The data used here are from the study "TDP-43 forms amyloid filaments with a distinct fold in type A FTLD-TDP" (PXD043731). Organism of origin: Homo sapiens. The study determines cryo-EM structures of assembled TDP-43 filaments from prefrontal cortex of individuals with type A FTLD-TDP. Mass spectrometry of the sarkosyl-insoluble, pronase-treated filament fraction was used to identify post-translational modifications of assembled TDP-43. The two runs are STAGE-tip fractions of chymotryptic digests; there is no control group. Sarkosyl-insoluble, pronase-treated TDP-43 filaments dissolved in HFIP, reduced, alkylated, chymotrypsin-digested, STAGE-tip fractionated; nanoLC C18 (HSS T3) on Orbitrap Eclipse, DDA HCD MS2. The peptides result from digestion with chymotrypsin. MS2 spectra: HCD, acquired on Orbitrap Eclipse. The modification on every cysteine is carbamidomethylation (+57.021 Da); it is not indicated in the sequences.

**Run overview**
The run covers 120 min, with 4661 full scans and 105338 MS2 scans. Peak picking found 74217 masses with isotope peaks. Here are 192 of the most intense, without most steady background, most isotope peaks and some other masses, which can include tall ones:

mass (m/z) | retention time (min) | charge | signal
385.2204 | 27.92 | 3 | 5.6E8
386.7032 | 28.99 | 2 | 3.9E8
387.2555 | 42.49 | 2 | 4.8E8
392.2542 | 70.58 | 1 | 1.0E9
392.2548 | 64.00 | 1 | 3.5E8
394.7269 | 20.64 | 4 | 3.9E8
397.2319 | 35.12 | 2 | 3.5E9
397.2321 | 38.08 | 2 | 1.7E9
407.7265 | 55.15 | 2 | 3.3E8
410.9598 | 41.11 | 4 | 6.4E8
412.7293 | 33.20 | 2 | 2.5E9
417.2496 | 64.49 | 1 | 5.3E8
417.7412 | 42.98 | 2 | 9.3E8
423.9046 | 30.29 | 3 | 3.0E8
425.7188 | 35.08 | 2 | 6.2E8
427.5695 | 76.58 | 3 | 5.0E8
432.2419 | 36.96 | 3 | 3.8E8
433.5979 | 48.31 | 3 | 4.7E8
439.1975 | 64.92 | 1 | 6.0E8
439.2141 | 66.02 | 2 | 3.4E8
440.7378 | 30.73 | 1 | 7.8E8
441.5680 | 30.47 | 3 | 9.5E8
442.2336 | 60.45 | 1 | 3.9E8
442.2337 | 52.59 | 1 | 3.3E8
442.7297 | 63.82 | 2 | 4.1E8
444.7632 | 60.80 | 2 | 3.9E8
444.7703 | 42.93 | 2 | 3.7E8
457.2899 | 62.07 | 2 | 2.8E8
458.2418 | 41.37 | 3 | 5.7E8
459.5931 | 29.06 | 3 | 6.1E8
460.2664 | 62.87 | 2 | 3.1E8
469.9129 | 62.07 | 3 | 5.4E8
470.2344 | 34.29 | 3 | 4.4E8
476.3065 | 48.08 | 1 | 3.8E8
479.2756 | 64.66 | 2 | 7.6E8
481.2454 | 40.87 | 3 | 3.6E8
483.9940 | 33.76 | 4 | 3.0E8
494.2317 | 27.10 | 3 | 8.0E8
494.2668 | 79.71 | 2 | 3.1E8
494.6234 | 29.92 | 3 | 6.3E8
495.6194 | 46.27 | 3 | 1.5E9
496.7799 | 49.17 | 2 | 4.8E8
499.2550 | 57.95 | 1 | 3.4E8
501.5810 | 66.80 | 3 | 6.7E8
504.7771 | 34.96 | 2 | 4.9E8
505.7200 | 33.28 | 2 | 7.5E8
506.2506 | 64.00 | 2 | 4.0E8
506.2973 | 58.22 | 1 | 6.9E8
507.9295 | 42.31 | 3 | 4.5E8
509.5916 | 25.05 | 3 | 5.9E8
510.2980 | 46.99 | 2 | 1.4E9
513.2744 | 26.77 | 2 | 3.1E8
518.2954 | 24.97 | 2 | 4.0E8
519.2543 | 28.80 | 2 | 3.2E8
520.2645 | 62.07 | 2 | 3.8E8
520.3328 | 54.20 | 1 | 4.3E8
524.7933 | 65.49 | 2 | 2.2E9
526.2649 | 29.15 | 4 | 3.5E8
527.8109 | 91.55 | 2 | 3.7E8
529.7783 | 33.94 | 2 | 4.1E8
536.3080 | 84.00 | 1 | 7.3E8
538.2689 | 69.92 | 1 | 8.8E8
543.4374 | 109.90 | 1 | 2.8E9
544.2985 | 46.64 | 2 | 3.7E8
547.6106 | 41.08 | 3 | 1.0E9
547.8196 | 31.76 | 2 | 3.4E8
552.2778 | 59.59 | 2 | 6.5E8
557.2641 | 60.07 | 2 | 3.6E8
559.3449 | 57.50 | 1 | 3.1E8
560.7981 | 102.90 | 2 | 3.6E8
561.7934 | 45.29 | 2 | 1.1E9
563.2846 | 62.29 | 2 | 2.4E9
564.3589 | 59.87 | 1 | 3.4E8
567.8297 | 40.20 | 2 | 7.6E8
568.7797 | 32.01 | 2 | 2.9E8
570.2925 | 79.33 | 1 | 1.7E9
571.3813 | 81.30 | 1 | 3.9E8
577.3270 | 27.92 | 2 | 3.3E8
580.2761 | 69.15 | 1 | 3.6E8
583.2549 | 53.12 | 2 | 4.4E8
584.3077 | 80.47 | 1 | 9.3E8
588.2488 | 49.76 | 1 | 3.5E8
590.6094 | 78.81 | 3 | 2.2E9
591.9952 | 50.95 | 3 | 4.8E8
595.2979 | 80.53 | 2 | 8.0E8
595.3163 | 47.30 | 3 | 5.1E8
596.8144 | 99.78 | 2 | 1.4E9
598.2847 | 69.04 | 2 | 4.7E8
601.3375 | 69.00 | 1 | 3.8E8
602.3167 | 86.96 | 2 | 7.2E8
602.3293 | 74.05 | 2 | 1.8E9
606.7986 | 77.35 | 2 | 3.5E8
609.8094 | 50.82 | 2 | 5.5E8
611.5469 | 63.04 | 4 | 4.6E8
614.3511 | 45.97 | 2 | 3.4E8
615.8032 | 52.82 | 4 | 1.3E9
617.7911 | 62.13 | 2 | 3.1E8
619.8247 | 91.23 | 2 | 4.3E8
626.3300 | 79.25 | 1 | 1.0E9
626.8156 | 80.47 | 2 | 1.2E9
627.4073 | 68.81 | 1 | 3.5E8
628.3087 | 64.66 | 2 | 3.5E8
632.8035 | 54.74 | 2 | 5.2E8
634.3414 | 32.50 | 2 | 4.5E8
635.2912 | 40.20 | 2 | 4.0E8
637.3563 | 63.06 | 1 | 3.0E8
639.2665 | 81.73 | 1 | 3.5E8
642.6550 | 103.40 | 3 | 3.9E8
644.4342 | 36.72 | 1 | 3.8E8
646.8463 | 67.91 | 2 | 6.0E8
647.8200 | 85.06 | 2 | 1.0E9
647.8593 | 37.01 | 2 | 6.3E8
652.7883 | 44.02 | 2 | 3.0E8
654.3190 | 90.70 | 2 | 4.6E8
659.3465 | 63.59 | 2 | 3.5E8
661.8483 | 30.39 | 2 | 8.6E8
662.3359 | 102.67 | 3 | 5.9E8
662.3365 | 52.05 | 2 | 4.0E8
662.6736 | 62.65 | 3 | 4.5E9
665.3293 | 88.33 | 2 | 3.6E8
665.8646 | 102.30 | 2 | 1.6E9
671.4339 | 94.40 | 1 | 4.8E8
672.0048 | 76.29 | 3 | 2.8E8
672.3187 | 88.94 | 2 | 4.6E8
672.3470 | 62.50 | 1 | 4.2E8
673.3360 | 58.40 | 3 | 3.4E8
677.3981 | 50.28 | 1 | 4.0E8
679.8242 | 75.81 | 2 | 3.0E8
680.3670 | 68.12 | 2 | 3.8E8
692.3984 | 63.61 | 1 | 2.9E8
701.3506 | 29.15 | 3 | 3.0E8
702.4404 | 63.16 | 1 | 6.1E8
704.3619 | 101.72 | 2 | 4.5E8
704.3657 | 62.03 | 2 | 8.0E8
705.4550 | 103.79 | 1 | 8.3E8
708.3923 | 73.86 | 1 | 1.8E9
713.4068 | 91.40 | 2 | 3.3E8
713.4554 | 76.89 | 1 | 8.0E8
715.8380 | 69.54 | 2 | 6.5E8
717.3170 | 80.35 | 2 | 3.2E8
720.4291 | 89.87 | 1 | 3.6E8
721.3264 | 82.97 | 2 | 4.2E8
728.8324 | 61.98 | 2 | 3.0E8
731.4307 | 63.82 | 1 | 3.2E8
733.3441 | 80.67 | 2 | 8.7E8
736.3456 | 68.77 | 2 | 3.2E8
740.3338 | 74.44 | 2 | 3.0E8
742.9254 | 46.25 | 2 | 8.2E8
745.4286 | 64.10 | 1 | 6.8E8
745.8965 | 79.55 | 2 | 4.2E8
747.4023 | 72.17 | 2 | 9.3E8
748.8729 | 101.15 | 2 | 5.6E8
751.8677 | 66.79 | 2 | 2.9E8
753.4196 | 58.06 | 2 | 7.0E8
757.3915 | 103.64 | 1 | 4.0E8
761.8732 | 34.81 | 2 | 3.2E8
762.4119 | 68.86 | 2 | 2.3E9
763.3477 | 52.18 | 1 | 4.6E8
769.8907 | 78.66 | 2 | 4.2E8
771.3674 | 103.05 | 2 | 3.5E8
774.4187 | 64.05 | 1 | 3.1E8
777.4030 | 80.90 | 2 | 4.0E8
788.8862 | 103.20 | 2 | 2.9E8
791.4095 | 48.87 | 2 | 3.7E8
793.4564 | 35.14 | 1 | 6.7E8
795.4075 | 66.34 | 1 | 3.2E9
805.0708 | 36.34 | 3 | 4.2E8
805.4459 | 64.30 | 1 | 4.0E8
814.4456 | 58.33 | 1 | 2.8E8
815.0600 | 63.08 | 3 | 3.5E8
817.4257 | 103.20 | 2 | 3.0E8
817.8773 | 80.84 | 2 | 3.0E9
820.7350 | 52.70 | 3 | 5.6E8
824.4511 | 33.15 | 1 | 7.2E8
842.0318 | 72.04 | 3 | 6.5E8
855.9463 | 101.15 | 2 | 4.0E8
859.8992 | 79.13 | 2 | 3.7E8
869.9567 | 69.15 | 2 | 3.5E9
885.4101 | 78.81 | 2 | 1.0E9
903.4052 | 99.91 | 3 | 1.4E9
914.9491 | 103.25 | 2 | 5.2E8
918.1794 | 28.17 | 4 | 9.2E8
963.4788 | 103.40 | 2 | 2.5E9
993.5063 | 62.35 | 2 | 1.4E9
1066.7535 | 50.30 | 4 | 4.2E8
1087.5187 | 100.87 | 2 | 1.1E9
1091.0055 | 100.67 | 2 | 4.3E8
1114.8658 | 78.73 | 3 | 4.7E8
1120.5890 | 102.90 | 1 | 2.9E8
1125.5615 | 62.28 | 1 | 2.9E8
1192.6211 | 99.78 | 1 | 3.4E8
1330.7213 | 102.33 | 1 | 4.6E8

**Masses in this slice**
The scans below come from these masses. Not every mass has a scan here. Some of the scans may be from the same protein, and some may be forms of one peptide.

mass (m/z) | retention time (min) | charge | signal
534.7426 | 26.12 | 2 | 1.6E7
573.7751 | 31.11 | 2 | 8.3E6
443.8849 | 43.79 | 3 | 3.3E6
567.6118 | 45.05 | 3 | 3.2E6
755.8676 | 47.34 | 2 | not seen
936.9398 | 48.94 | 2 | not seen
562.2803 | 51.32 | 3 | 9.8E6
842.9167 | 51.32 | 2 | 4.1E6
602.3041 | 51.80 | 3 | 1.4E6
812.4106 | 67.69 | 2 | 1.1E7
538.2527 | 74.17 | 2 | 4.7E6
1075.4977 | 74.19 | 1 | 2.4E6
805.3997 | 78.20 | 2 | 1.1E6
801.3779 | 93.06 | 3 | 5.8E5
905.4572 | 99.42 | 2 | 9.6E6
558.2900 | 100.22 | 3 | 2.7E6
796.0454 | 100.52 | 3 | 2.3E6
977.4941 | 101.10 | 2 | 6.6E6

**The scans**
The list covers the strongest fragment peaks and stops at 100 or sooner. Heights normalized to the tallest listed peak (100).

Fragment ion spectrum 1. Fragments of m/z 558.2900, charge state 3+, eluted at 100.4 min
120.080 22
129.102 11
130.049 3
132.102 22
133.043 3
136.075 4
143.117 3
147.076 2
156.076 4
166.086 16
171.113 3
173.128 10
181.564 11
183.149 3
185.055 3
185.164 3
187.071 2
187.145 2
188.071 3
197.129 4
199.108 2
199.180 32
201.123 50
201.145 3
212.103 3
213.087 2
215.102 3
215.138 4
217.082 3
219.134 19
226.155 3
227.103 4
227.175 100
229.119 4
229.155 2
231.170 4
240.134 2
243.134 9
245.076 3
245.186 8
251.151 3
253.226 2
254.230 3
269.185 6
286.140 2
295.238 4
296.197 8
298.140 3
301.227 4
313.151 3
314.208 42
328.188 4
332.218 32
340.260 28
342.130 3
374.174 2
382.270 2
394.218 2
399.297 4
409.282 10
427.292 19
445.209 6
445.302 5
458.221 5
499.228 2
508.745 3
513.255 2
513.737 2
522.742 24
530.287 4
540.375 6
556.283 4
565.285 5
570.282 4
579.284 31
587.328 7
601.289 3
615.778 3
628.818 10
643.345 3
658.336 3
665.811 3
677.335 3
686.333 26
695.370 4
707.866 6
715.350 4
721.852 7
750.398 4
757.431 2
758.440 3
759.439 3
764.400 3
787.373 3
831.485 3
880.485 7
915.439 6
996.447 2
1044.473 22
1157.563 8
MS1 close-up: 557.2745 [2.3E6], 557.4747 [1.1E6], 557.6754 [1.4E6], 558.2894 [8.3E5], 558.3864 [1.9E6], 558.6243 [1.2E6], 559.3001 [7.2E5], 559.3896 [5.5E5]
Top candidate: AKGHYTEGAELVDAVL
Confidence: confident
Alternative assignments: none in contention
Source protein: Tubulin beta-4A chain (TUBB4A, P04350) (or a close relative)
Assigned peaks:
| m/z | ion |
|---|---|
| 132.102 | y1 +L |
| 231.170 | y2 +V |
| 758.440 | y7 |
| 394.218 | b4 |
| 658.336 | b6 +YT |
| 787.373 | b7 +E |
| 915.439 | b9 +GA |
| 458.221 | b9^2 |
| 1044.473 | b10 +E |
| 522.742 | b10^2 |
| 1157.563 | b11 +L |
| 579.284 | b11^2 |
| 628.818 | b12^2 +V |
| 686.333 | b13^2 +D |
| 721.852 | b14^2 +A |
| 240.134 | b3-NH3 |
| 120.080 | b3-H2O^2 |
| 513.737 | b10-H2O^2 |
| 570.282 | b11-H2O^2 |
| 677.335 | b13-H2O^2 |
| 286.140 | VDA internal |
| 328.188 | LVD internal |
| 136.075 | immonium Y |

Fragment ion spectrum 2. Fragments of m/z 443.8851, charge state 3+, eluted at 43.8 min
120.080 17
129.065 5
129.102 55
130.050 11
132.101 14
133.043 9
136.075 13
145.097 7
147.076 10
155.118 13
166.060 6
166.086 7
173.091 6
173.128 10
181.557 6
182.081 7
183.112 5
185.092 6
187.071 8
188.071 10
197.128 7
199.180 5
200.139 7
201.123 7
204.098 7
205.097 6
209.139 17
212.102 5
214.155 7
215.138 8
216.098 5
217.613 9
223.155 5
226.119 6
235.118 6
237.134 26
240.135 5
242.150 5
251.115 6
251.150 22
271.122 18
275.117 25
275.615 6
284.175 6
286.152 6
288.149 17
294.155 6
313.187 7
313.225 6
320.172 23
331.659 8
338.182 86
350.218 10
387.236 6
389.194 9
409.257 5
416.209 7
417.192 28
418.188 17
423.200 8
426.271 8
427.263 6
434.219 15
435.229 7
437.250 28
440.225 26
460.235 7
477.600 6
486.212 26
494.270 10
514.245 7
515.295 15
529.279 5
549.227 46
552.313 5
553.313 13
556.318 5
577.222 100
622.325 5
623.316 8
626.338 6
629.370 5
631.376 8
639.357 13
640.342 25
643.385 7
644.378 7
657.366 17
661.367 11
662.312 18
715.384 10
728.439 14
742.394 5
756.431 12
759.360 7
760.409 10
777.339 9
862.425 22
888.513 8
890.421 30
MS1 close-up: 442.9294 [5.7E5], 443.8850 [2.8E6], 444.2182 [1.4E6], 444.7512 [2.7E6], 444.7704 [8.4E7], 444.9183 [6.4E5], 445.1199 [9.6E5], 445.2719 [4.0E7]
Top candidate: MRECISIHVGQ
Confidence: confident
Alternative assignments: none in contention
Source protein: Tubulin alpha-1B chain (TUBA1B, P68363) (or a close relative)
Assigned peaks:
| m/z | ion |
|---|---|
| 147.076 | y1 +Q |
| 204.098 | y2 +G |
| 440.225 | y4 +HV |
| 553.313 | y5 +I |
| 640.342 | y6 +S |
| 288.149 | b2 +MR |
| 417.192 | b3 +E |
| 577.222 | b4 +C |
| 777.339 | b6 +IS |
| 890.421 | b7 +I |
| 514.245 | b8^2 +H |
| 129.065 | y1-H2O |
| 130.050 | y1-NH3 |
| 187.071 | y2-NH3 |
| 423.200 | y4-NH3 |
| 212.102 | y4-NH3^2 |
| 622.325 | y6-H2O |
| 623.316 | y6-NH3 |
| 271.122 | b2-NH3 |
| 389.194 | a3 |
| 549.227 | a4 |
| 862.425 | a7 |
| 294.155 | HVG internal |
| 320.172 | SIH-H2O internal |
| 338.182 | SIH internal |
| 350.218 | IHV internal |
| 437.250 | SIHV internal |
| 133.043 | immonium C(cam) |

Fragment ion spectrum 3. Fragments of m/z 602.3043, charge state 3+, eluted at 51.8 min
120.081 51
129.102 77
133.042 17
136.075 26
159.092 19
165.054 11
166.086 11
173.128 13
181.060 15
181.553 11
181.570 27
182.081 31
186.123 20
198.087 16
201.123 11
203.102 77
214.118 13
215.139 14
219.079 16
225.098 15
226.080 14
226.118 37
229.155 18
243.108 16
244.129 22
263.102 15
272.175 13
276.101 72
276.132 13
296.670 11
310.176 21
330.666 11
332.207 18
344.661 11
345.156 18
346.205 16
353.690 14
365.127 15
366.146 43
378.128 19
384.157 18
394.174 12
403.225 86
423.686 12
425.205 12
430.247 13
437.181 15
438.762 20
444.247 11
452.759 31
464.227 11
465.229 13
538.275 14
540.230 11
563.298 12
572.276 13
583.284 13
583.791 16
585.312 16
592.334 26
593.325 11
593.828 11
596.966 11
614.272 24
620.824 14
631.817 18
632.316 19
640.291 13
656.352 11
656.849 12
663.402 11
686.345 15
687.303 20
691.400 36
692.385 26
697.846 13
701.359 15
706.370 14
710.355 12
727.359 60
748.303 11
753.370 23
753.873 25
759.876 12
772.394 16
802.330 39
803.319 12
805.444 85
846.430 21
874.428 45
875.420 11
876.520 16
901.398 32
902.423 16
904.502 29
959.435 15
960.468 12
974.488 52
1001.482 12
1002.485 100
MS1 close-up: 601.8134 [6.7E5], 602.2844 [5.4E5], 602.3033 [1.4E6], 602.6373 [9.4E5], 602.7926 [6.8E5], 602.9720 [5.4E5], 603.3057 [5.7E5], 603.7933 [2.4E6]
Top candidate: VGHRAAVNVVDFDDKY
Confidence: confident
Alternative assignments: none in contention
Source protein: F-box/WD repeat-containing protein 1A (BTRC, Q9Y297) (or a close relative)
Assigned peaks:
| m/z | ion |
|---|---|
| 182.081 | y1 +Y |
| 310.176 | y2 +K |
| 425.205 | y3 +D |
| 540.230 | y4 +D |
| 687.303 | y5 +F |
| 802.330 | y6 +D |
| 901.398 | y7 +V |
| 592.334 | b6 |
| 296.670 | b6^2 |
| 691.400 | b7 +V |
| 346.205 | b7^2 |
| 805.444 | b8 +N |
| 403.225 | b8^2 |
| 904.502 | b9 +V |
| 452.759 | b9^2 |
| 444.247 | b9-NH3^2 |
| 129.102 | a2 |
| 663.402 | a7 |
| 876.520 | a9 |
| 378.128 | DFD internal |
| 120.081 | immonium F |
| 136.075 | immonium Y |

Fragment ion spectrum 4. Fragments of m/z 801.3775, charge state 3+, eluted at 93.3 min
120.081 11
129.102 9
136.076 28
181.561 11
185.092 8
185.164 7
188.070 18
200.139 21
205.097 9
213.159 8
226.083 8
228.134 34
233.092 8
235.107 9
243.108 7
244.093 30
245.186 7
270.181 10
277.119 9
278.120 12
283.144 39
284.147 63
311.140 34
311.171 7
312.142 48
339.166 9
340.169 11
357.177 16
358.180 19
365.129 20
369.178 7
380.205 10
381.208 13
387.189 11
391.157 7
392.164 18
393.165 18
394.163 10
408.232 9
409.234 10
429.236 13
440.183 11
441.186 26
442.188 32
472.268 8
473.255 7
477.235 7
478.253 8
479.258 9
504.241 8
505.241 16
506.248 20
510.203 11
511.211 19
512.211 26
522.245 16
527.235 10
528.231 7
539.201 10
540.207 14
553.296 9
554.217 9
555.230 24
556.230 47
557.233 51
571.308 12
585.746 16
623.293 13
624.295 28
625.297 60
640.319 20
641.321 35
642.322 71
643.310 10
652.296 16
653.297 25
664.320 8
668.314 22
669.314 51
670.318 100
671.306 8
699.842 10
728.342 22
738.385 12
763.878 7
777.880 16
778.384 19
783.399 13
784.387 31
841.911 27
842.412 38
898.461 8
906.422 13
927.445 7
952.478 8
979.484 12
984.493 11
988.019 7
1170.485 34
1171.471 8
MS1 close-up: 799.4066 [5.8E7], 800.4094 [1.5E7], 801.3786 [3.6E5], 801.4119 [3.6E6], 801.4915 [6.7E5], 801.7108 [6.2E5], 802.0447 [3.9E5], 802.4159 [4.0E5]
Top candidate: M(ox)RECISIHVGQAGVQIGNACW
Confidence: fairly confident
Alternative assignments: none in contention
Source protein: Tubulin alpha-1B chain (TUBA1B, P68363) (or a close relative)
Assigned peaks:
| m/z | ion |
|---|---|
| 205.097 | y1 +W |
| 365.129 | y2 +C |
| 906.422 | b7 |
| 522.245 | b8^2 +H |
| 664.320 | b11^2 +VGQ |
| 699.842 | b12^2 +A |
| 728.342 | b13^2 +G |
| 777.880 | b14^2 +V |
| 841.911 | b15^2 +Q |
| 898.461 | b16^2 +I |
| 979.484 | b8-CH4SO |
| 778.384 | b14^2 isotope |
| 842.412 | b15^2 isotope |

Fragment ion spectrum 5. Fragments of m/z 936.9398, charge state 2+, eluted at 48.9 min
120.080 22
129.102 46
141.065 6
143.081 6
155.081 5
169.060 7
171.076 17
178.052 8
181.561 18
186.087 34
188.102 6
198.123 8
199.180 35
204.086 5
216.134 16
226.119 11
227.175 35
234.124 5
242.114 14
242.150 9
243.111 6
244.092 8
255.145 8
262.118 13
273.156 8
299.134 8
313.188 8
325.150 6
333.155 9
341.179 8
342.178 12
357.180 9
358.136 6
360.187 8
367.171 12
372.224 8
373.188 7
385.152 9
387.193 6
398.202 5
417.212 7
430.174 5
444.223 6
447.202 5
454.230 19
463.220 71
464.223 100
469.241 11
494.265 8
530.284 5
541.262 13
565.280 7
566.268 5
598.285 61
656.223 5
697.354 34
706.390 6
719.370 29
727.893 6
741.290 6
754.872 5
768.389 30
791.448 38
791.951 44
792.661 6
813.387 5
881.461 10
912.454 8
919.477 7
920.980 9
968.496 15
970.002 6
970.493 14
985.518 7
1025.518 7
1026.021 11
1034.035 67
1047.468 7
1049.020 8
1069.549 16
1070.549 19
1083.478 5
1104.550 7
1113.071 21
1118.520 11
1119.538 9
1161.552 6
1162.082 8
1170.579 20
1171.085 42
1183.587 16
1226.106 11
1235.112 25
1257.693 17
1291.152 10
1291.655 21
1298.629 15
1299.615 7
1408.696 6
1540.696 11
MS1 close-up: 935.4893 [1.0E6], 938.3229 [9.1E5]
Top candidate: ANFNQDNTSLAVGSKSGY
Confidence: confident
Alternative assignments: none in contention
Source protein: Isoform 2 of WD repeat domain phosphoinositide-interacting protein 2 (WIPI2, Q9Y4P8-2)
Assigned peaks:
| m/z | ion |
|---|---|
| 454.230 | y4 |
| 541.262 | y5 +S |
| 598.285 | y6 +G |
| 697.354 | y7 +V |
| 768.389 | y8 +A |
| 881.461 | y9 +L |
| 968.496 | y10 +S |
| 1069.549 | y11 +T |
| 1183.587 | y12 +N |
| 1298.629 | y13 +D |
| 1540.696 | y15 +NQ |
| 186.087 | b2 +AN |
| 333.155 | b3 +F |
| 447.202 | b4 +N |
| 1408.696 | y14-H2O |
| 169.060 | b2-NH3 |
| 430.174 | b4-NH3 |
| 255.145 | GSK-H2O internal |
| 273.156 | GSK internal |
| 358.136 | NQD internal |
| 360.187 | GSKS internal |
| 372.224 | VGSK internal |
| 120.080 | immonium F |
| 1070.549 | y11 isotope |

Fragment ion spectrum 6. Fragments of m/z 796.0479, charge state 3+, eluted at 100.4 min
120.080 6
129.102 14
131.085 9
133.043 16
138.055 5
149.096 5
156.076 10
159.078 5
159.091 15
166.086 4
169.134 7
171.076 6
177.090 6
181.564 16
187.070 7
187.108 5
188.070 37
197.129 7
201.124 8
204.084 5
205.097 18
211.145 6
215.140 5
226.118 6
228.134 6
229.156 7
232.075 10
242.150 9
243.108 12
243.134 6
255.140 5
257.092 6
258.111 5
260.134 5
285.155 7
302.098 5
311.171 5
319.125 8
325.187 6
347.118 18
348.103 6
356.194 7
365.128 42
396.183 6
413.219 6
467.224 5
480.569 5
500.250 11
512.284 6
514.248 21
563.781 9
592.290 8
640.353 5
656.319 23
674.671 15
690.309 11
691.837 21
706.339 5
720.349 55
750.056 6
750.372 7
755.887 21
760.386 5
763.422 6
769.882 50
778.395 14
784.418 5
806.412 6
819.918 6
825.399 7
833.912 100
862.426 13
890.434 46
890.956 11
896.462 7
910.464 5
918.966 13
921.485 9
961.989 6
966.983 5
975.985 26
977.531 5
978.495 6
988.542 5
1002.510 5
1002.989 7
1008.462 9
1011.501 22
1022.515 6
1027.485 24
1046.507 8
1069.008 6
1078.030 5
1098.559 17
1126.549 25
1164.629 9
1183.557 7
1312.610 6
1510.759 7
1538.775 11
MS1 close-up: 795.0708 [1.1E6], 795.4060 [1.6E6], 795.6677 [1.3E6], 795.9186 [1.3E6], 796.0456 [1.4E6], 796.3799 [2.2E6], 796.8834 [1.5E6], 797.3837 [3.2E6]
Compared with scan 4, this peptide measures about 15.99 Da lighter. The peaks in common include scan 4's y1 and y2. Shifted by that mass, divided by the ion's charge: that scan's b7 to 890.434, b8^2 to 514.248, b11^2 to 656.319, b12^2 to 691.837, b13^2 to 720.349.
Top candidate: MRECISIHVGQAGVQIGNACW
Confidence: confident
Alternative assignments: none in contention
Source protein: Tubulin alpha-1B chain (TUBA1B, P68363) (or a close relative)
Assigned peaks:
| m/z | ion |
|---|---|
| 205.097 | y1 +W |
| 365.128 | y2 +C |
| 690.309 | b5 |
| 890.434 | b7 +SI |
| 1027.485 | b8 +H |
| 514.248 | b8^2 |
| 1126.549 | b9 +V |
| 563.781 | b9^2 |
| 592.290 | b10^2 +G |
| 656.319 | b11^2 +Q |
| 691.837 | b12^2 +A |
| 720.349 | b13^2 +G |
| 1538.775 | b14 +V |
| 769.882 | b14^2 |
| 833.912 | b15^2 +Q |
| 918.966 | b17^2 +IG |
| 975.985 | b18^2 +N |
| 1011.501 | b19^2 +A |
| 347.118 | y2-H2O |
| 896.462 | y17-H2O^2 |
| 825.399 | b15-NH3^2 |
| 966.983 | b18-H2O^2 |
| 1002.510 | b19-H2O^2 |
| 1002.989 | b19-NH3^2 |
| 862.426 | a7 |
| 1098.559 | a9 |
| 1510.759 | a14 |
| 201.124 | IS internal |
| 228.134 | VQ internal |
| 232.075 | AC internal |
| 242.150 | QI internal |
| 243.108 | GNA internal |
| 285.155 | VGQ internal |
| 356.194 | VGQA internal |
| 133.043 | immonium C(cam) |
| 159.091 | immonium W |

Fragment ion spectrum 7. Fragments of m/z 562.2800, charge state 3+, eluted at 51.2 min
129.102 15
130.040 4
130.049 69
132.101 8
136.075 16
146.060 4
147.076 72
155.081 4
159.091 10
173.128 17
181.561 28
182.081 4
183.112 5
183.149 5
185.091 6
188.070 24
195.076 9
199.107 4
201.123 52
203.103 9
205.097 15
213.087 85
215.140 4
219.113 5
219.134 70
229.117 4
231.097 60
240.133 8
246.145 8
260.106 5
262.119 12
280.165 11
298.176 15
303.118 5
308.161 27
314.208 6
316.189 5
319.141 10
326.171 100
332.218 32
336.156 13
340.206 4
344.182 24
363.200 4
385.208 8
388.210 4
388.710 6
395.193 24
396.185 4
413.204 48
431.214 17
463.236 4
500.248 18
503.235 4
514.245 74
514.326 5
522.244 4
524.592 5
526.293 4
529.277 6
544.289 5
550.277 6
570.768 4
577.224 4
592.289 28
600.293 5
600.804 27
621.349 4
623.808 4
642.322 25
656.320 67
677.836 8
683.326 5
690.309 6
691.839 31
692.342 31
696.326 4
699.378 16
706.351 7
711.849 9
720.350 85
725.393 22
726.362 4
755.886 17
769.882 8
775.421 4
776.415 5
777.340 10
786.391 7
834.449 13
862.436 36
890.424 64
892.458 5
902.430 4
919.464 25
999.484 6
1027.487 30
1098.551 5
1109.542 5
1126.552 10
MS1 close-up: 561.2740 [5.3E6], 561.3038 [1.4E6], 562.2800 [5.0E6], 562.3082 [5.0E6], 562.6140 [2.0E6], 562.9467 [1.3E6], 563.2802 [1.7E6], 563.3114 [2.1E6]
Against scan 2, the neutral mass is about 355.18 Da heavier. The peaks in common include scan 2's b4, b6, b7, b8^2 and y1.
Top candidate: MRECISIHVGQAGVQ
Confidence: confident
Alternative assignments: none in contention
Source protein: Tubulin alpha-1B chain (TUBA1B, P68363) (or a close relative)
Assigned peaks:
| m/z | ion |
|---|---|
| 147.076 | y1 +Q |
| 246.145 | y2 +V |
| 577.224 | b4 |
| 690.309 | b5 +I |
| 777.340 | b6 +S |
| 890.424 | b7 +I |
| 1027.487 | b8 +H |
| 514.245 | b8^2 |
| 1126.552 | b9 +V |
| 592.289 | b10^2 +G |
| 656.320 | b11^2 +Q |
| 691.839 | b12^2 +A |
| 720.350 | b13^2 +G |
| 769.882 | b14^2 +V |
| 130.049 | y1-NH3 |
| 229.117 | y2-NH3 |
| 683.326 | b12-NH3^2 |
| 999.484 | a8 |
| 1098.551 | a9 |
| 314.208 | ISI internal |
| 692.342 | b12^2 isotope |

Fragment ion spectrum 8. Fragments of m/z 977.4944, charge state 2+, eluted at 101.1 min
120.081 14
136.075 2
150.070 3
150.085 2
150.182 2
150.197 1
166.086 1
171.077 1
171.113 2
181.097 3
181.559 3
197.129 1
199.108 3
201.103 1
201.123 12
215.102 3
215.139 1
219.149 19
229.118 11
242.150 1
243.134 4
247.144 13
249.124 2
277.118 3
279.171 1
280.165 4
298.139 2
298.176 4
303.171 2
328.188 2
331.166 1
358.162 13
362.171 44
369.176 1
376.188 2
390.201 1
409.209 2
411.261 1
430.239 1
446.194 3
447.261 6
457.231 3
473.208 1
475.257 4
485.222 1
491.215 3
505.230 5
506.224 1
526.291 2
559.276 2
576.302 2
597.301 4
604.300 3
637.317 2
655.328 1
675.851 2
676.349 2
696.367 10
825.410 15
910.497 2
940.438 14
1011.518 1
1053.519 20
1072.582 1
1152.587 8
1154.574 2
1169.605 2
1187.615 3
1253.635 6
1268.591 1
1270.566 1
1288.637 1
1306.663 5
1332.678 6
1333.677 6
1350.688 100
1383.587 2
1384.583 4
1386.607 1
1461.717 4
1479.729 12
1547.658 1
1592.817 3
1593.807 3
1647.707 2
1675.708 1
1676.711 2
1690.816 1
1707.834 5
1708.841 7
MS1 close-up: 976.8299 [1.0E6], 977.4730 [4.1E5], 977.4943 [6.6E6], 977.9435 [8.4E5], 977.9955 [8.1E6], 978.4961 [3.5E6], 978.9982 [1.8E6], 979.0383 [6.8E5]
Top candidate: FVDLEPTVIDEVRTGTY
Confidence: confident
Alternative assignments: none in contention
Source protein: Tubulin alpha-1B chain (TUBA1B, P68363) (or a close relative)
Assigned peaks:
| m/z | ion |
|---|---|
| 597.301 | y5 |
| 696.367 | y6 +V |
| 825.410 | y7 +E |
| 940.438 | y8 +D |
| 1053.519 | y9 +I |
| 1152.587 | y10 +V |
| 1253.635 | y11 +T |
| 1350.688 | y12 +P |
| 675.851 | y12^2 |
| 1479.729 | y13 +E |
| 1592.817 | y14 +L |
| 1707.834 | y15 +D |
| 247.144 | b2 +FV |
| 362.171 | b3 +D |
| 475.257 | b4 +L |
| 604.300 | b5 +E |
| 1332.678 | y12-H2O |
| 1333.677 | y12-NH3 |
| 1461.717 | y13-H2O |
| 1690.816 | y15-NH3 |
| 219.149 | a2 |
| 447.261 | a4 |
| 576.302 | a5 |
| 171.113 | PT-CO internal |
| 181.097 | PT-H2O internal |
| 199.108 | PT internal |
| 201.123 | TV internal |
| 215.102 | VD internal |
| 215.139 | LE-CO internal |
| 229.118 | DL internal |
| 243.134 | LE internal |
| 280.165 | PTV-H2O internal |
| 298.176 | PTV internal |
| 328.188 | VDL internal |
| 358.162 | DLE internal |
| 411.261 | PTVI internal |
| 457.231 | VDLE internal |
| 526.291 | PTVID internal |
| 655.328 | PTVIDE internal |
| 120.081 | immonium F |
| 136.075 | immonium Y |
| 676.349 | y12^2 isotope |
| 1593.807 | y14 isotope |
| 1708.841 | y15 isotope |

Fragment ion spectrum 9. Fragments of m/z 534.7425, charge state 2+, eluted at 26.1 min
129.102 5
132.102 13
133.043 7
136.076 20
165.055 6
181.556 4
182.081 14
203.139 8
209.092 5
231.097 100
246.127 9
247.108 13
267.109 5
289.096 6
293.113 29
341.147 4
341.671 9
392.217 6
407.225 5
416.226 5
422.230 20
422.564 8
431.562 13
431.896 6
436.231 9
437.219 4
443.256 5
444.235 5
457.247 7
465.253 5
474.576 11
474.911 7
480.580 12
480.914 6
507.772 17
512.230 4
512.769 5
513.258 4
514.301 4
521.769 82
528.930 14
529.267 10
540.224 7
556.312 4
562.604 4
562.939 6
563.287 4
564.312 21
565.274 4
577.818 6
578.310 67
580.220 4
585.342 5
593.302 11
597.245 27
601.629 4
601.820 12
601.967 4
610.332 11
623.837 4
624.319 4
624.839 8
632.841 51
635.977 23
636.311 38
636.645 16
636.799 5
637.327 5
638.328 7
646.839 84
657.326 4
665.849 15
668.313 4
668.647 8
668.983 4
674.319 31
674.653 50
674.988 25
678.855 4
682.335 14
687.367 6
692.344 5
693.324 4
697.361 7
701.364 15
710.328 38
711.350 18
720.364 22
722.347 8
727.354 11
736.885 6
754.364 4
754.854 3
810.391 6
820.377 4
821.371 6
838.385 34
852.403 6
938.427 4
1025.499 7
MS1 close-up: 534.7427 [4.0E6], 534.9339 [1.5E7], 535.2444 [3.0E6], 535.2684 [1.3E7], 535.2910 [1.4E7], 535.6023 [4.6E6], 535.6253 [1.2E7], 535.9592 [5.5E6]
Top candidate: CLEHGIQPD
Confidence: fairly confident
Alternative assignments: none in contention
Source protein: Tubulin alpha-1B chain (TUBA1B, P68363) (or a close relative)
Assigned peaks:
| m/z | ion |
|---|---|
| 231.097 | y2 +PD |
| 529.267 | y5 +GIQ |
| 540.224 | b4 |
| 597.245 | b5 +G |
| 710.328 | b6 +I |
| 838.385 | b7 +Q |
| 341.147 | y3-H2O |
| 512.230 | y5-NH3 |
| 820.377 | b7-H2O |
| 133.043 | a1 |
| 246.127 | a2 |
| 682.335 | a6 |
| 810.391 | a7 |

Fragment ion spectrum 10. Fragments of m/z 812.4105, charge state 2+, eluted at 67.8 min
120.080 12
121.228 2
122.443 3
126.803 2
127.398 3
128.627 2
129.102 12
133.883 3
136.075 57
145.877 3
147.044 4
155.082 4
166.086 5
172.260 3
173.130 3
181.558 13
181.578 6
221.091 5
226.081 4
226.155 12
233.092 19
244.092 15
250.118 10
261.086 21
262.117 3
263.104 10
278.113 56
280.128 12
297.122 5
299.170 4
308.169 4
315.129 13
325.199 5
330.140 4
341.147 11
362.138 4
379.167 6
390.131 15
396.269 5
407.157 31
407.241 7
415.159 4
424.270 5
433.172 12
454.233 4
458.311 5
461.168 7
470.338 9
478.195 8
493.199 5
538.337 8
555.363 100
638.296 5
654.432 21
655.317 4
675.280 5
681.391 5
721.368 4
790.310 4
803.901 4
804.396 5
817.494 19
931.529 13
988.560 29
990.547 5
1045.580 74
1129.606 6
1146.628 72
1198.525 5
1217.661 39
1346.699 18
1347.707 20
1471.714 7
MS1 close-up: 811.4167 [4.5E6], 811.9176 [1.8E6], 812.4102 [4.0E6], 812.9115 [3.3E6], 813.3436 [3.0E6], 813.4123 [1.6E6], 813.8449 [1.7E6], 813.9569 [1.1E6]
Top candidate: YNEATGGNYVPRAVL
Confidence: confident
Alternative assignments: none in contention
Source protein: Tubulin beta-4A chain (TUBB4A, P04350)
Assigned peaks:
| m/z | ion |
|---|---|
| 458.311 | y4 |
| 555.363 | y5 +P |
| 654.432 | y6 +V |
| 817.494 | y7 +Y |
| 931.529 | y8 +N |
| 988.560 | y9 +G |
| 1045.580 | y10 +G |
| 1146.628 | y11 +T |
| 1217.661 | y12 +A |
| 1346.699 | y13 +E |
| 278.113 | b2 +YN |
| 407.157 | b3 +E |
| 478.195 | b4 +A |
| 538.337 | y5-NH3 |
| 1129.606 | y11-NH3 |
| 261.086 | b2-NH3 |
| 390.131 | b3-NH3 |
| 461.168 | b4-NH3 |
| 675.280 | b7-H2O |
| 790.310 | b8-NH3 |
| 250.118 | a2 |
| 379.167 | a3 |
| 803.901 | precursor-NH3^2 |
| 226.081 | NE-H2O internal |
| 244.092 | NE internal |
| 297.122 | NEA-H2O internal |
| 315.129 | NEA internal |
| 325.199 | PRA internal |
| 330.140 | TGGN internal |
| 424.270 | VPRA internal |
| 136.075 | immonium Y |
| 804.396 | precursor-NH3^2 isotope |
| 1347.707 | y13 isotope |

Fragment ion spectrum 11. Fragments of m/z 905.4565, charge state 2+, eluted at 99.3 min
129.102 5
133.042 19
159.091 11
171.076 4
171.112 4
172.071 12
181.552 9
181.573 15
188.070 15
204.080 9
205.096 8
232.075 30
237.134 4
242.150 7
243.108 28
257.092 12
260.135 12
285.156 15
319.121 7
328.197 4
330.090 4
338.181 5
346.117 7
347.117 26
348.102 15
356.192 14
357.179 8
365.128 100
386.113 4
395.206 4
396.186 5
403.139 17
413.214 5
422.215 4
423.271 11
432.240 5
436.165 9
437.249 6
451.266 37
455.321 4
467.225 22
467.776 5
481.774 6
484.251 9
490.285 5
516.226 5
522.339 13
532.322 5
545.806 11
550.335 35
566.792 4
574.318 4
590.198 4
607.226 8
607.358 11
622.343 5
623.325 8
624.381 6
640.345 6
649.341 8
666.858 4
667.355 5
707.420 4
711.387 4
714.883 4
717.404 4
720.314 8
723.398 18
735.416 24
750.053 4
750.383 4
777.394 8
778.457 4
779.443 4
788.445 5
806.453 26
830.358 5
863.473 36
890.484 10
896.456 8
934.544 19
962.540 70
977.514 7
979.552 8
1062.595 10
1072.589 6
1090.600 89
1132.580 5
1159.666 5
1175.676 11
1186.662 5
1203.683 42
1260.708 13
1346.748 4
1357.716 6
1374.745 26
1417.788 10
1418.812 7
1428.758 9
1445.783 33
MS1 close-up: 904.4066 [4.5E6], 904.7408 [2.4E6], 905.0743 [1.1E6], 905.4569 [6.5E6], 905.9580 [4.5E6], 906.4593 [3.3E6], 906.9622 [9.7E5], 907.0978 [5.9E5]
Compared with scan 6, the neutral mass is about 576.22 Da lighter. The peaks in common include scan 6's y1 and y2. Shifted by that mass, divided by the ion's charge: that scan's b8 to 451.266 (b4 here), b9 to 550.335 (b5 here), b13^2 to 432.240 (b9^2 here), b14 to 962.540 (b10 here), b14^2 to 481.774 (b10^2 here).
Top candidate: ISIHVGQAGVQIGNACW
Confidence: confident
Alternative assignments: none in contention
Source protein: Tubulin alpha-1B chain (TUBA1B, P68363) (or a close relative)
Assigned peaks:
| m/z | ion |
|---|---|
| 205.096 | y1 +W |
| 365.128 | y2 +C |
| 436.165 | y3 +A |
| 607.226 | y5 +GN |
| 720.314 | y6 +I |
| 451.266 | b4 |
| 550.335 | b5 +V |
| 607.358 | b6 +G |
| 735.416 | b7 +Q |
| 806.453 | b8 +A |
| 863.473 | b9 +G |
| 432.240 | b9^2 |
| 962.540 | b10 +V |
| 481.774 | b10^2 |
| 1090.600 | b11 +Q |
| 545.806 | b11^2 |
| 1203.683 | b12 +I |
| 1260.708 | b13 +G |
| 1374.745 | b14 +N |
| 1445.783 | b15 +A |
| 723.398 | b15^2 |
| 347.117 | y2-H2O |
| 590.198 | y5-NH3 |
| 532.322 | b5-H2O |
| 717.404 | b7-H2O |
| 788.445 | b8-H2O |
| 1072.589 | b11-H2O |
| 1186.662 | b12-NH3 |
| 622.343 | b13-NH3^2 |
| 1357.716 | b14-NH3 |
| 1428.758 | b15-NH3 |
| 714.883 | b15-NH3^2 |
| 423.271 | a4 |
| 522.339 | a5 |
| 707.420 | a7 |
| 778.457 | a8 |
| 934.544 | a10 |
| 1346.748 | a14 |
| 1417.788 | a15 |
| 896.456 | precursor-H2O^2 |
| 171.112 | IG internal |
| 172.071 | GN internal |
| 204.080 | AC-CO internal |
| 232.075 | AC internal |
| 237.134 | HV internal |
| 242.150 | QI internal |
| 243.108 | GNA internal |
| 285.156 | VGQ internal |
| 338.181 | SIH internal |
| 346.117 | NAC internal |
| 356.192 | VGQA internal |
| 403.139 | GNAC internal |
| 413.214 | QIGN internal |
| 422.215 | HVGQ internal |
| 437.249 | SIHV internal |
| 133.042 | immonium C(cam) |
| 159.091 | immonium W |

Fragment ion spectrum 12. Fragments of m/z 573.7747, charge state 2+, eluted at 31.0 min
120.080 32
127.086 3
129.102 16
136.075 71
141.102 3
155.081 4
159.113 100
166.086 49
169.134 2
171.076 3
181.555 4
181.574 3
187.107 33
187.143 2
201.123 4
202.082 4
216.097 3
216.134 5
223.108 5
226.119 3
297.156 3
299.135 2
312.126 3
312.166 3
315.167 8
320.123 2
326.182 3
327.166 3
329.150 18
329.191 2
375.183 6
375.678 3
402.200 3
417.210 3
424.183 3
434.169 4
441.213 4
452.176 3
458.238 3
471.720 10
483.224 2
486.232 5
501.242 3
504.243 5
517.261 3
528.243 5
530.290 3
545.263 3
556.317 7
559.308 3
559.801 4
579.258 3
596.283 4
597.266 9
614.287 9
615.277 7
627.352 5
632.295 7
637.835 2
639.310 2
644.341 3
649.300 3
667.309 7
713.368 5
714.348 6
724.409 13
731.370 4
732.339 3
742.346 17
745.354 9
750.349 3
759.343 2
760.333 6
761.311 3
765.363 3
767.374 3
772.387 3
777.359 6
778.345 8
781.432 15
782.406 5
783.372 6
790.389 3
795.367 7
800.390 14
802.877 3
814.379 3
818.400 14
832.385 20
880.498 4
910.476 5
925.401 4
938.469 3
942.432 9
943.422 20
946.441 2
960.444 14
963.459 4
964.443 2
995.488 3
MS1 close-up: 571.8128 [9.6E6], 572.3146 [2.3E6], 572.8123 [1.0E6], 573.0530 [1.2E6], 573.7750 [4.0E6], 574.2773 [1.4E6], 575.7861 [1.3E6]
Top candidate: SVQSKNSSYF
Confidence: confident
Alternative assignments: none in contention
Source protein: Tubulin beta-4A chain (TUBB4A, P04350)
Assigned peaks:
| m/z | ion |
|---|---|
| 166.086 | y1 +F |
| 329.150 | y2 +Y |
| 745.354 | y6 |
| 832.385 | y7 +S |
| 960.444 | y8 +Q |
| 187.107 | b2 +SV |
| 315.167 | b3 +Q |
| 402.200 | b4 +S |
| 530.290 | b5 +K |
| 644.341 | b6 +N |
| 731.370 | b7 +S |
| 818.400 | b8 +S |
| 814.379 | y7-H2O |
| 942.432 | y8-H2O |
| 943.422 | y8-NH3 |
| 471.720 | y8-H2O^2 |
| 297.156 | b3-H2O |
| 713.368 | b7-H2O |
| 714.348 | b7-NH3 |
| 800.390 | b8-H2O |
| 963.459 | b9-H2O |
| 964.443 | b9-NH3 |
| 159.113 | a2 |
| 202.082 | NS internal |
| 216.097 | QS internal |
| 216.134 | SK internal |
| 417.210 | SKNS internal |
| 452.176 | NSSY internal |
| 458.238 | QSKN internal |
| 120.080 | immonium F |
| 136.075 | immonium Y |

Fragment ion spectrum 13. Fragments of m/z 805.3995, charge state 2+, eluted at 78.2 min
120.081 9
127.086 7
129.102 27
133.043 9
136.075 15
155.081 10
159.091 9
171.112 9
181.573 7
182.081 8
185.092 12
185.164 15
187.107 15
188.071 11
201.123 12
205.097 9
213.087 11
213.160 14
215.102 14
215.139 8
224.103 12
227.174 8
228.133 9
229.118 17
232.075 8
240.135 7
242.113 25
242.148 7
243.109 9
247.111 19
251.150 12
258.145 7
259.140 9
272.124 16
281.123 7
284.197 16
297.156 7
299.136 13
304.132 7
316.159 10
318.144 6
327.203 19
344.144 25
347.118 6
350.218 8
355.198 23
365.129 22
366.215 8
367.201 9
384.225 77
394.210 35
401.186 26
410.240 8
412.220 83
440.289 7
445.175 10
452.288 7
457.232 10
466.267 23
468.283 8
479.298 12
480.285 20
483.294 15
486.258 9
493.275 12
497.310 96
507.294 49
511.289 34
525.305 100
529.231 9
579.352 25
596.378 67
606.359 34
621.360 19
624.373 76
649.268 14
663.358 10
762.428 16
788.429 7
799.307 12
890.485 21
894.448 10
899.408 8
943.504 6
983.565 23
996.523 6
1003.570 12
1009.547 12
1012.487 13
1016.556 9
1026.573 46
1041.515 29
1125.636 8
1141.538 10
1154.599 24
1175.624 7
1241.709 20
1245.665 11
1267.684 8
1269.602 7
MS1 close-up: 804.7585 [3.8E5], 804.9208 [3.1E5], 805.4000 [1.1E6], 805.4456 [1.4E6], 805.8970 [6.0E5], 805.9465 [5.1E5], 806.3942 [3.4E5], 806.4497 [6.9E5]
Compared with scan 11, the neutral mass is about 200.11 Da lighter. Recurring here: scan 11's y1 and y2. Shifted by that mass: scan 11's b4 to 251.150 (b2 here), b5 to 350.218 (b3 here), b9 to 663.358 (b7 here), b10 to 762.428 (b8 here), b11 to 890.485 (b9 here).
Top candidate: IHVGQAGVQIGNACW
Confidence: fairly confident
Alternative assignments: none in contention
Source protein: Tubulin alpha-1B chain (TUBA1B, P68363) (or a close relative)
Assigned peaks:
| m/z | ion |
|---|---|
| 205.097 | y1 +W |
| 365.129 | y2 +C |
| 251.150 | b2 +IH |
| 350.218 | b3 +V |
| 663.358 | b7 |
| 762.428 | b8 +V |
| 890.485 | b9 +Q |
| 1003.570 | b10 +I |
| 1245.665 | b13 +GNA |
| 347.118 | y2-H2O |
| 133.043 | immonium C(cam) |
| 159.091 | immonium W |

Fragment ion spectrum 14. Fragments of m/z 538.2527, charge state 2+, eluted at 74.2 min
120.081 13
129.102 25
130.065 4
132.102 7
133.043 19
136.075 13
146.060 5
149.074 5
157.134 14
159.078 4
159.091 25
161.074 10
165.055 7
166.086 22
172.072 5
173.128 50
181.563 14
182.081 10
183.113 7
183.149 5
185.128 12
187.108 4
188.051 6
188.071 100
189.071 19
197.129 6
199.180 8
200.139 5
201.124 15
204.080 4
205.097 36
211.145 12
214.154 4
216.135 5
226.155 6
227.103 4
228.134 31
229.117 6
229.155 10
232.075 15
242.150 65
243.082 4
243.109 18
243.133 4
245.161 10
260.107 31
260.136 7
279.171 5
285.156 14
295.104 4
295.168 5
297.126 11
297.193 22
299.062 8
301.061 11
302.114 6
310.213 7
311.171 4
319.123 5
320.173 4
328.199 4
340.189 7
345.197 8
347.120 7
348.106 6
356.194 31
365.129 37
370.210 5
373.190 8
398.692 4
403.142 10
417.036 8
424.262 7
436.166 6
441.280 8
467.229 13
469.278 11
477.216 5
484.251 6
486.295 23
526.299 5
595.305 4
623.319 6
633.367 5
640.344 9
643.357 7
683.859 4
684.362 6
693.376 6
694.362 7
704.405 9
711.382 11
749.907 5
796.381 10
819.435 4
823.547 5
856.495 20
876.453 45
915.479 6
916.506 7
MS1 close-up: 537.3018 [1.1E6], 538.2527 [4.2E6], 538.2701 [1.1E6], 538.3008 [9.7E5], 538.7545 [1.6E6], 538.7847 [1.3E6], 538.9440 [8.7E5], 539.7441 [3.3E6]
Compared with scan 13, this peptide measures about 534.29 Da lighter. Recurring here: scan 13's y1 and y2. Moved by the same mass: that scan's b8 to 228.134 (b3 here), b9 to 356.194 (b4 here), b10 to 469.278 (b5 here), b13 to 711.382 (b8 here).
Top candidate: AGVQIGNACW
Confidence: confident
Alternative assignments: none in contention
Source protein: Tubulin alpha-1B chain (TUBA1B, P68363) (or a close relative)
Assigned peaks:
| m/z | ion |
|---|---|
| 205.097 | y1 +W |
| 365.129 | y2 +C |
| 436.166 | y3 +A |
| 228.134 | b3 +AGV |
| 356.194 | b4 +Q |
| 469.278 | b5 +I |
| 526.299 | b6 +G |
| 640.344 | b7 +N |
| 711.382 | b8 +A |
| 347.120 | y2-H2O |
| 623.319 | b7-NH3 |
| 693.376 | b8-H2O |
| 200.139 | a3 |
| 328.199 | a4 |
| 441.280 | a5 |
| 133.043 | immonium C(cam) |
| 159.091 | immonium W |

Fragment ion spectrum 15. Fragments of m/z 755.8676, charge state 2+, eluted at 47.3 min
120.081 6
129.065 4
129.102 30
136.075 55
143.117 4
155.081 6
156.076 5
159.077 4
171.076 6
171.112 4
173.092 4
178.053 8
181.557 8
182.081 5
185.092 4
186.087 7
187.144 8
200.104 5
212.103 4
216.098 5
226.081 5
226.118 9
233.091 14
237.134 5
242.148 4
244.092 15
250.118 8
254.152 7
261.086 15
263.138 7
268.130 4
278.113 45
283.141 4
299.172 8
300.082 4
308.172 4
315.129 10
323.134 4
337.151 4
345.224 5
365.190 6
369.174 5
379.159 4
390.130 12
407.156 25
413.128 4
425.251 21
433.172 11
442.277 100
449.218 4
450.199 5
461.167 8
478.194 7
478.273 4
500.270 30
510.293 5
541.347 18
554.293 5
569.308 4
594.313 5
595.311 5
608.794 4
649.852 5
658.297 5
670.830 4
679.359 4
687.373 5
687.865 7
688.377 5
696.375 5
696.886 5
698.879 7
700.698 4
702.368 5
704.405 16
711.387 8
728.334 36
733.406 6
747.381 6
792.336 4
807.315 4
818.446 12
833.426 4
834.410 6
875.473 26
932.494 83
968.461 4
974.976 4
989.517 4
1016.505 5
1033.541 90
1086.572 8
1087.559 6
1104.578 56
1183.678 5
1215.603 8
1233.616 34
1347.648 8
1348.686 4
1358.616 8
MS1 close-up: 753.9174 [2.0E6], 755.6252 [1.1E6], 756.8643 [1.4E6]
Against scan 10, this peptide measures about 113.09 Da lighter. The peaks in common include that scan's b2, b3 and b4. Moved by the same mass: scan 10's y4 to 345.224 (y3 here), y5 to 442.277 (y4 here), y6 to 541.347 (y5 here), y7 to 704.405 (y6 here), y8 to 818.446 (y7 here).
Top candidate: YNEATGGNYVPRAV
Confidence: confident
Alternative assignments: none in contention
Source protein: Tubulin beta-4A chain (TUBB4A, P04350)
Assigned peaks:
| m/z | ion |
|---|---|
| 345.224 | y3 +RAV |
| 442.277 | y4 +P |
| 541.347 | y5 +V |
| 704.405 | y6 +Y |
| 818.446 | y7 +N |
| 875.473 | y8 +G |
| 932.494 | y9 +G |
| 1033.541 | y10 +T |
| 1104.578 | y11 +A |
| 1233.616 | y12 +E |
| 278.113 | b2 +YN |
| 407.156 | b3 +E |
| 478.194 | b4 +A |
| 171.112 | y2-H2O |
| 425.251 | y4-NH3 |
| 1016.505 | y10-NH3 |
| 1086.572 | y11-H2O |
| 1087.559 | y11-NH3 |
| 1215.603 | y12-H2O |
| 608.794 | y12-NH3^2 |
| 261.086 | b2-NH3 |
| 390.130 | b3-NH3 |
| 461.167 | b4-NH3 |
| 250.118 | a2 |
| 379.159 | a3 |
| 450.199 | a4 |
| 155.081 | AT-H2O internal |
| 159.077 | TG internal |
| 173.092 | AT internal |
| 216.098 | TGG internal |
| 226.081 | NE-H2O internal |
| 244.092 | NE internal |
| 263.138 | YV internal |
| 315.129 | NEA internal |
| 136.075 | immonium Y |

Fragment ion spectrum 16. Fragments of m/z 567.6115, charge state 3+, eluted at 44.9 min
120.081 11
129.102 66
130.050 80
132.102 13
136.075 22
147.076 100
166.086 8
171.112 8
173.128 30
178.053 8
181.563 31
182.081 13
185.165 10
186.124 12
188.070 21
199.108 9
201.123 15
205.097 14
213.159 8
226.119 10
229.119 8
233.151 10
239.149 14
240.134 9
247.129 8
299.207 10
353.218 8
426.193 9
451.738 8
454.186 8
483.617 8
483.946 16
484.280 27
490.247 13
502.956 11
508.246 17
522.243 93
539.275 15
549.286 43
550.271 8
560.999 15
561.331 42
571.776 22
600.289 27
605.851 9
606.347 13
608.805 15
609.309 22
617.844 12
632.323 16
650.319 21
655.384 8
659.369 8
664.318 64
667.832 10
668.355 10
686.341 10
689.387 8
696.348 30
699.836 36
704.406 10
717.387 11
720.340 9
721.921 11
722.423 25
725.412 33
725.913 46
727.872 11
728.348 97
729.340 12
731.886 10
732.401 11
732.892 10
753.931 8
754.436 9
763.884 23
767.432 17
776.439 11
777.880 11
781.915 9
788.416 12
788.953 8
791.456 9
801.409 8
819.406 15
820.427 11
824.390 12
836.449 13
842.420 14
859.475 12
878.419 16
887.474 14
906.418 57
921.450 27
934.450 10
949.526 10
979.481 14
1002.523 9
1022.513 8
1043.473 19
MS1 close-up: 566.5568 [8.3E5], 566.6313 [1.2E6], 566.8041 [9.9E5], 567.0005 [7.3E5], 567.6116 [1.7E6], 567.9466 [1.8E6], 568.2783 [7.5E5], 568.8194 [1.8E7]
Compared with scan 7, this peptide measures about 15.99 Da heavier. Shared peaks include that scan's y1. Shifted by that mass, divided by the ion's charge: scan 7's b7 to 906.418, b8 to 1043.473, b8^2 to 522.243, b10^2 to 600.289, b11^2 to 664.318.
Top candidate: M(ox)RECISIHVGQAGVQ
Confidence: confident
Alternative assignments: none in contention
Source protein: Tubulin alpha-1B chain (TUBA1B, P68363) (or a close relative)
Assigned peaks:
| m/z | ion |
|---|---|
| 147.076 | y1 +Q |
| 906.418 | b7 |
| 1043.473 | b8 +H |
| 522.243 | b8^2 |
| 571.776 | b9^2 +V |
| 600.289 | b10^2 +G |
| 664.318 | b11^2 +Q |
| 699.836 | b12^2 +A |
| 728.348 | b13^2 +G |
| 777.880 | b14^2 +V |
| 130.050 | y1-NH3 |
| 229.119 | y2-NH3 |
| 729.340 | b6-CH4SO |
| 842.420 | b7-CH4SO |
| 979.481 | b8-CH4SO |
| 878.419 | a7 |

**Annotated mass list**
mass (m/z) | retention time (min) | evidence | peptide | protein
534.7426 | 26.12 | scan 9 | CLEHGIQPD | TUBA1B (or a close relative)
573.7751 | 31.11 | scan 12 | SVQSKNSSYF | TUBB4A
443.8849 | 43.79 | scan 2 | MRECISIHVGQ | TUBA1B (or a close relative)
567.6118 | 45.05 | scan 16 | M(ox)RECISIHVGQAGVQ | TUBA1B (or a close relative)
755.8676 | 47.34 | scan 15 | YNEATGGNYVPRAV | TUBB4A
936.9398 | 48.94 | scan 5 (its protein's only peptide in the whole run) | ANFNQDNTSLAVGSKSGY | WIPI2 (rests on one peptide)
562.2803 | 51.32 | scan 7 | MRECISIHVGQAGVQ | TUBA1B (or a close relative)
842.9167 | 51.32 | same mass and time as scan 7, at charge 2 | MRECISIHVGQAGVQ | TUBA1B (or a close relative)
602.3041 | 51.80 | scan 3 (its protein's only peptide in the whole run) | VGHRAAVNVVDFDDKY | BTRC (or a close relative) (rests on one peptide)
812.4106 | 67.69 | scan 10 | YNEATGGNYVPRAVL | TUBB4A
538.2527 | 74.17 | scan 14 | AGVQIGNACW | TUBA1B (or a close relative)
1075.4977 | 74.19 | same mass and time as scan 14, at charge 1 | AGVQIGNACW | TUBA1B (or a close relative)
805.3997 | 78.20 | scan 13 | IHVGQAGVQIGNACW | TUBA1B (or a close relative)
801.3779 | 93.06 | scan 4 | M(ox)RECISIHVGQAGVQIGNACW | TUBA1B (or a close relative)
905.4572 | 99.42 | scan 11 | ISIHVGQAGVQIGNACW | TUBA1B (or a close relative)
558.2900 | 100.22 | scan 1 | AKGHYTEGAELVDAVL | TUBB4A (or a close relative)
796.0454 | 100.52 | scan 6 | MRECISIHVGQAGVQIGNACW | TUBA1B (or a close relative)
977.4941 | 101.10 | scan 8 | FVDLEPTVIDEVRTGTY | TUBA1B (or a close relative)

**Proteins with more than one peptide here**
- Scans 1, 10, 12 and 15: 4 peptides of Tubulin beta-4A chain (TUBB4A, P04350). These scans cover residues 51-65, 102-117 and 332-341 of its 444 residues. 1 of the peptides could also come from a close relative.
- Scans 2, 4, 6, 7, 8, 9, 11, 13, 14 and 16: 8 peptides of Tubulin alpha-1B chain (TUBA1B, P68363). These scans cover residues 1-21, 25-33 and 67-83 of its 451 residues. Each could also come from a close relative.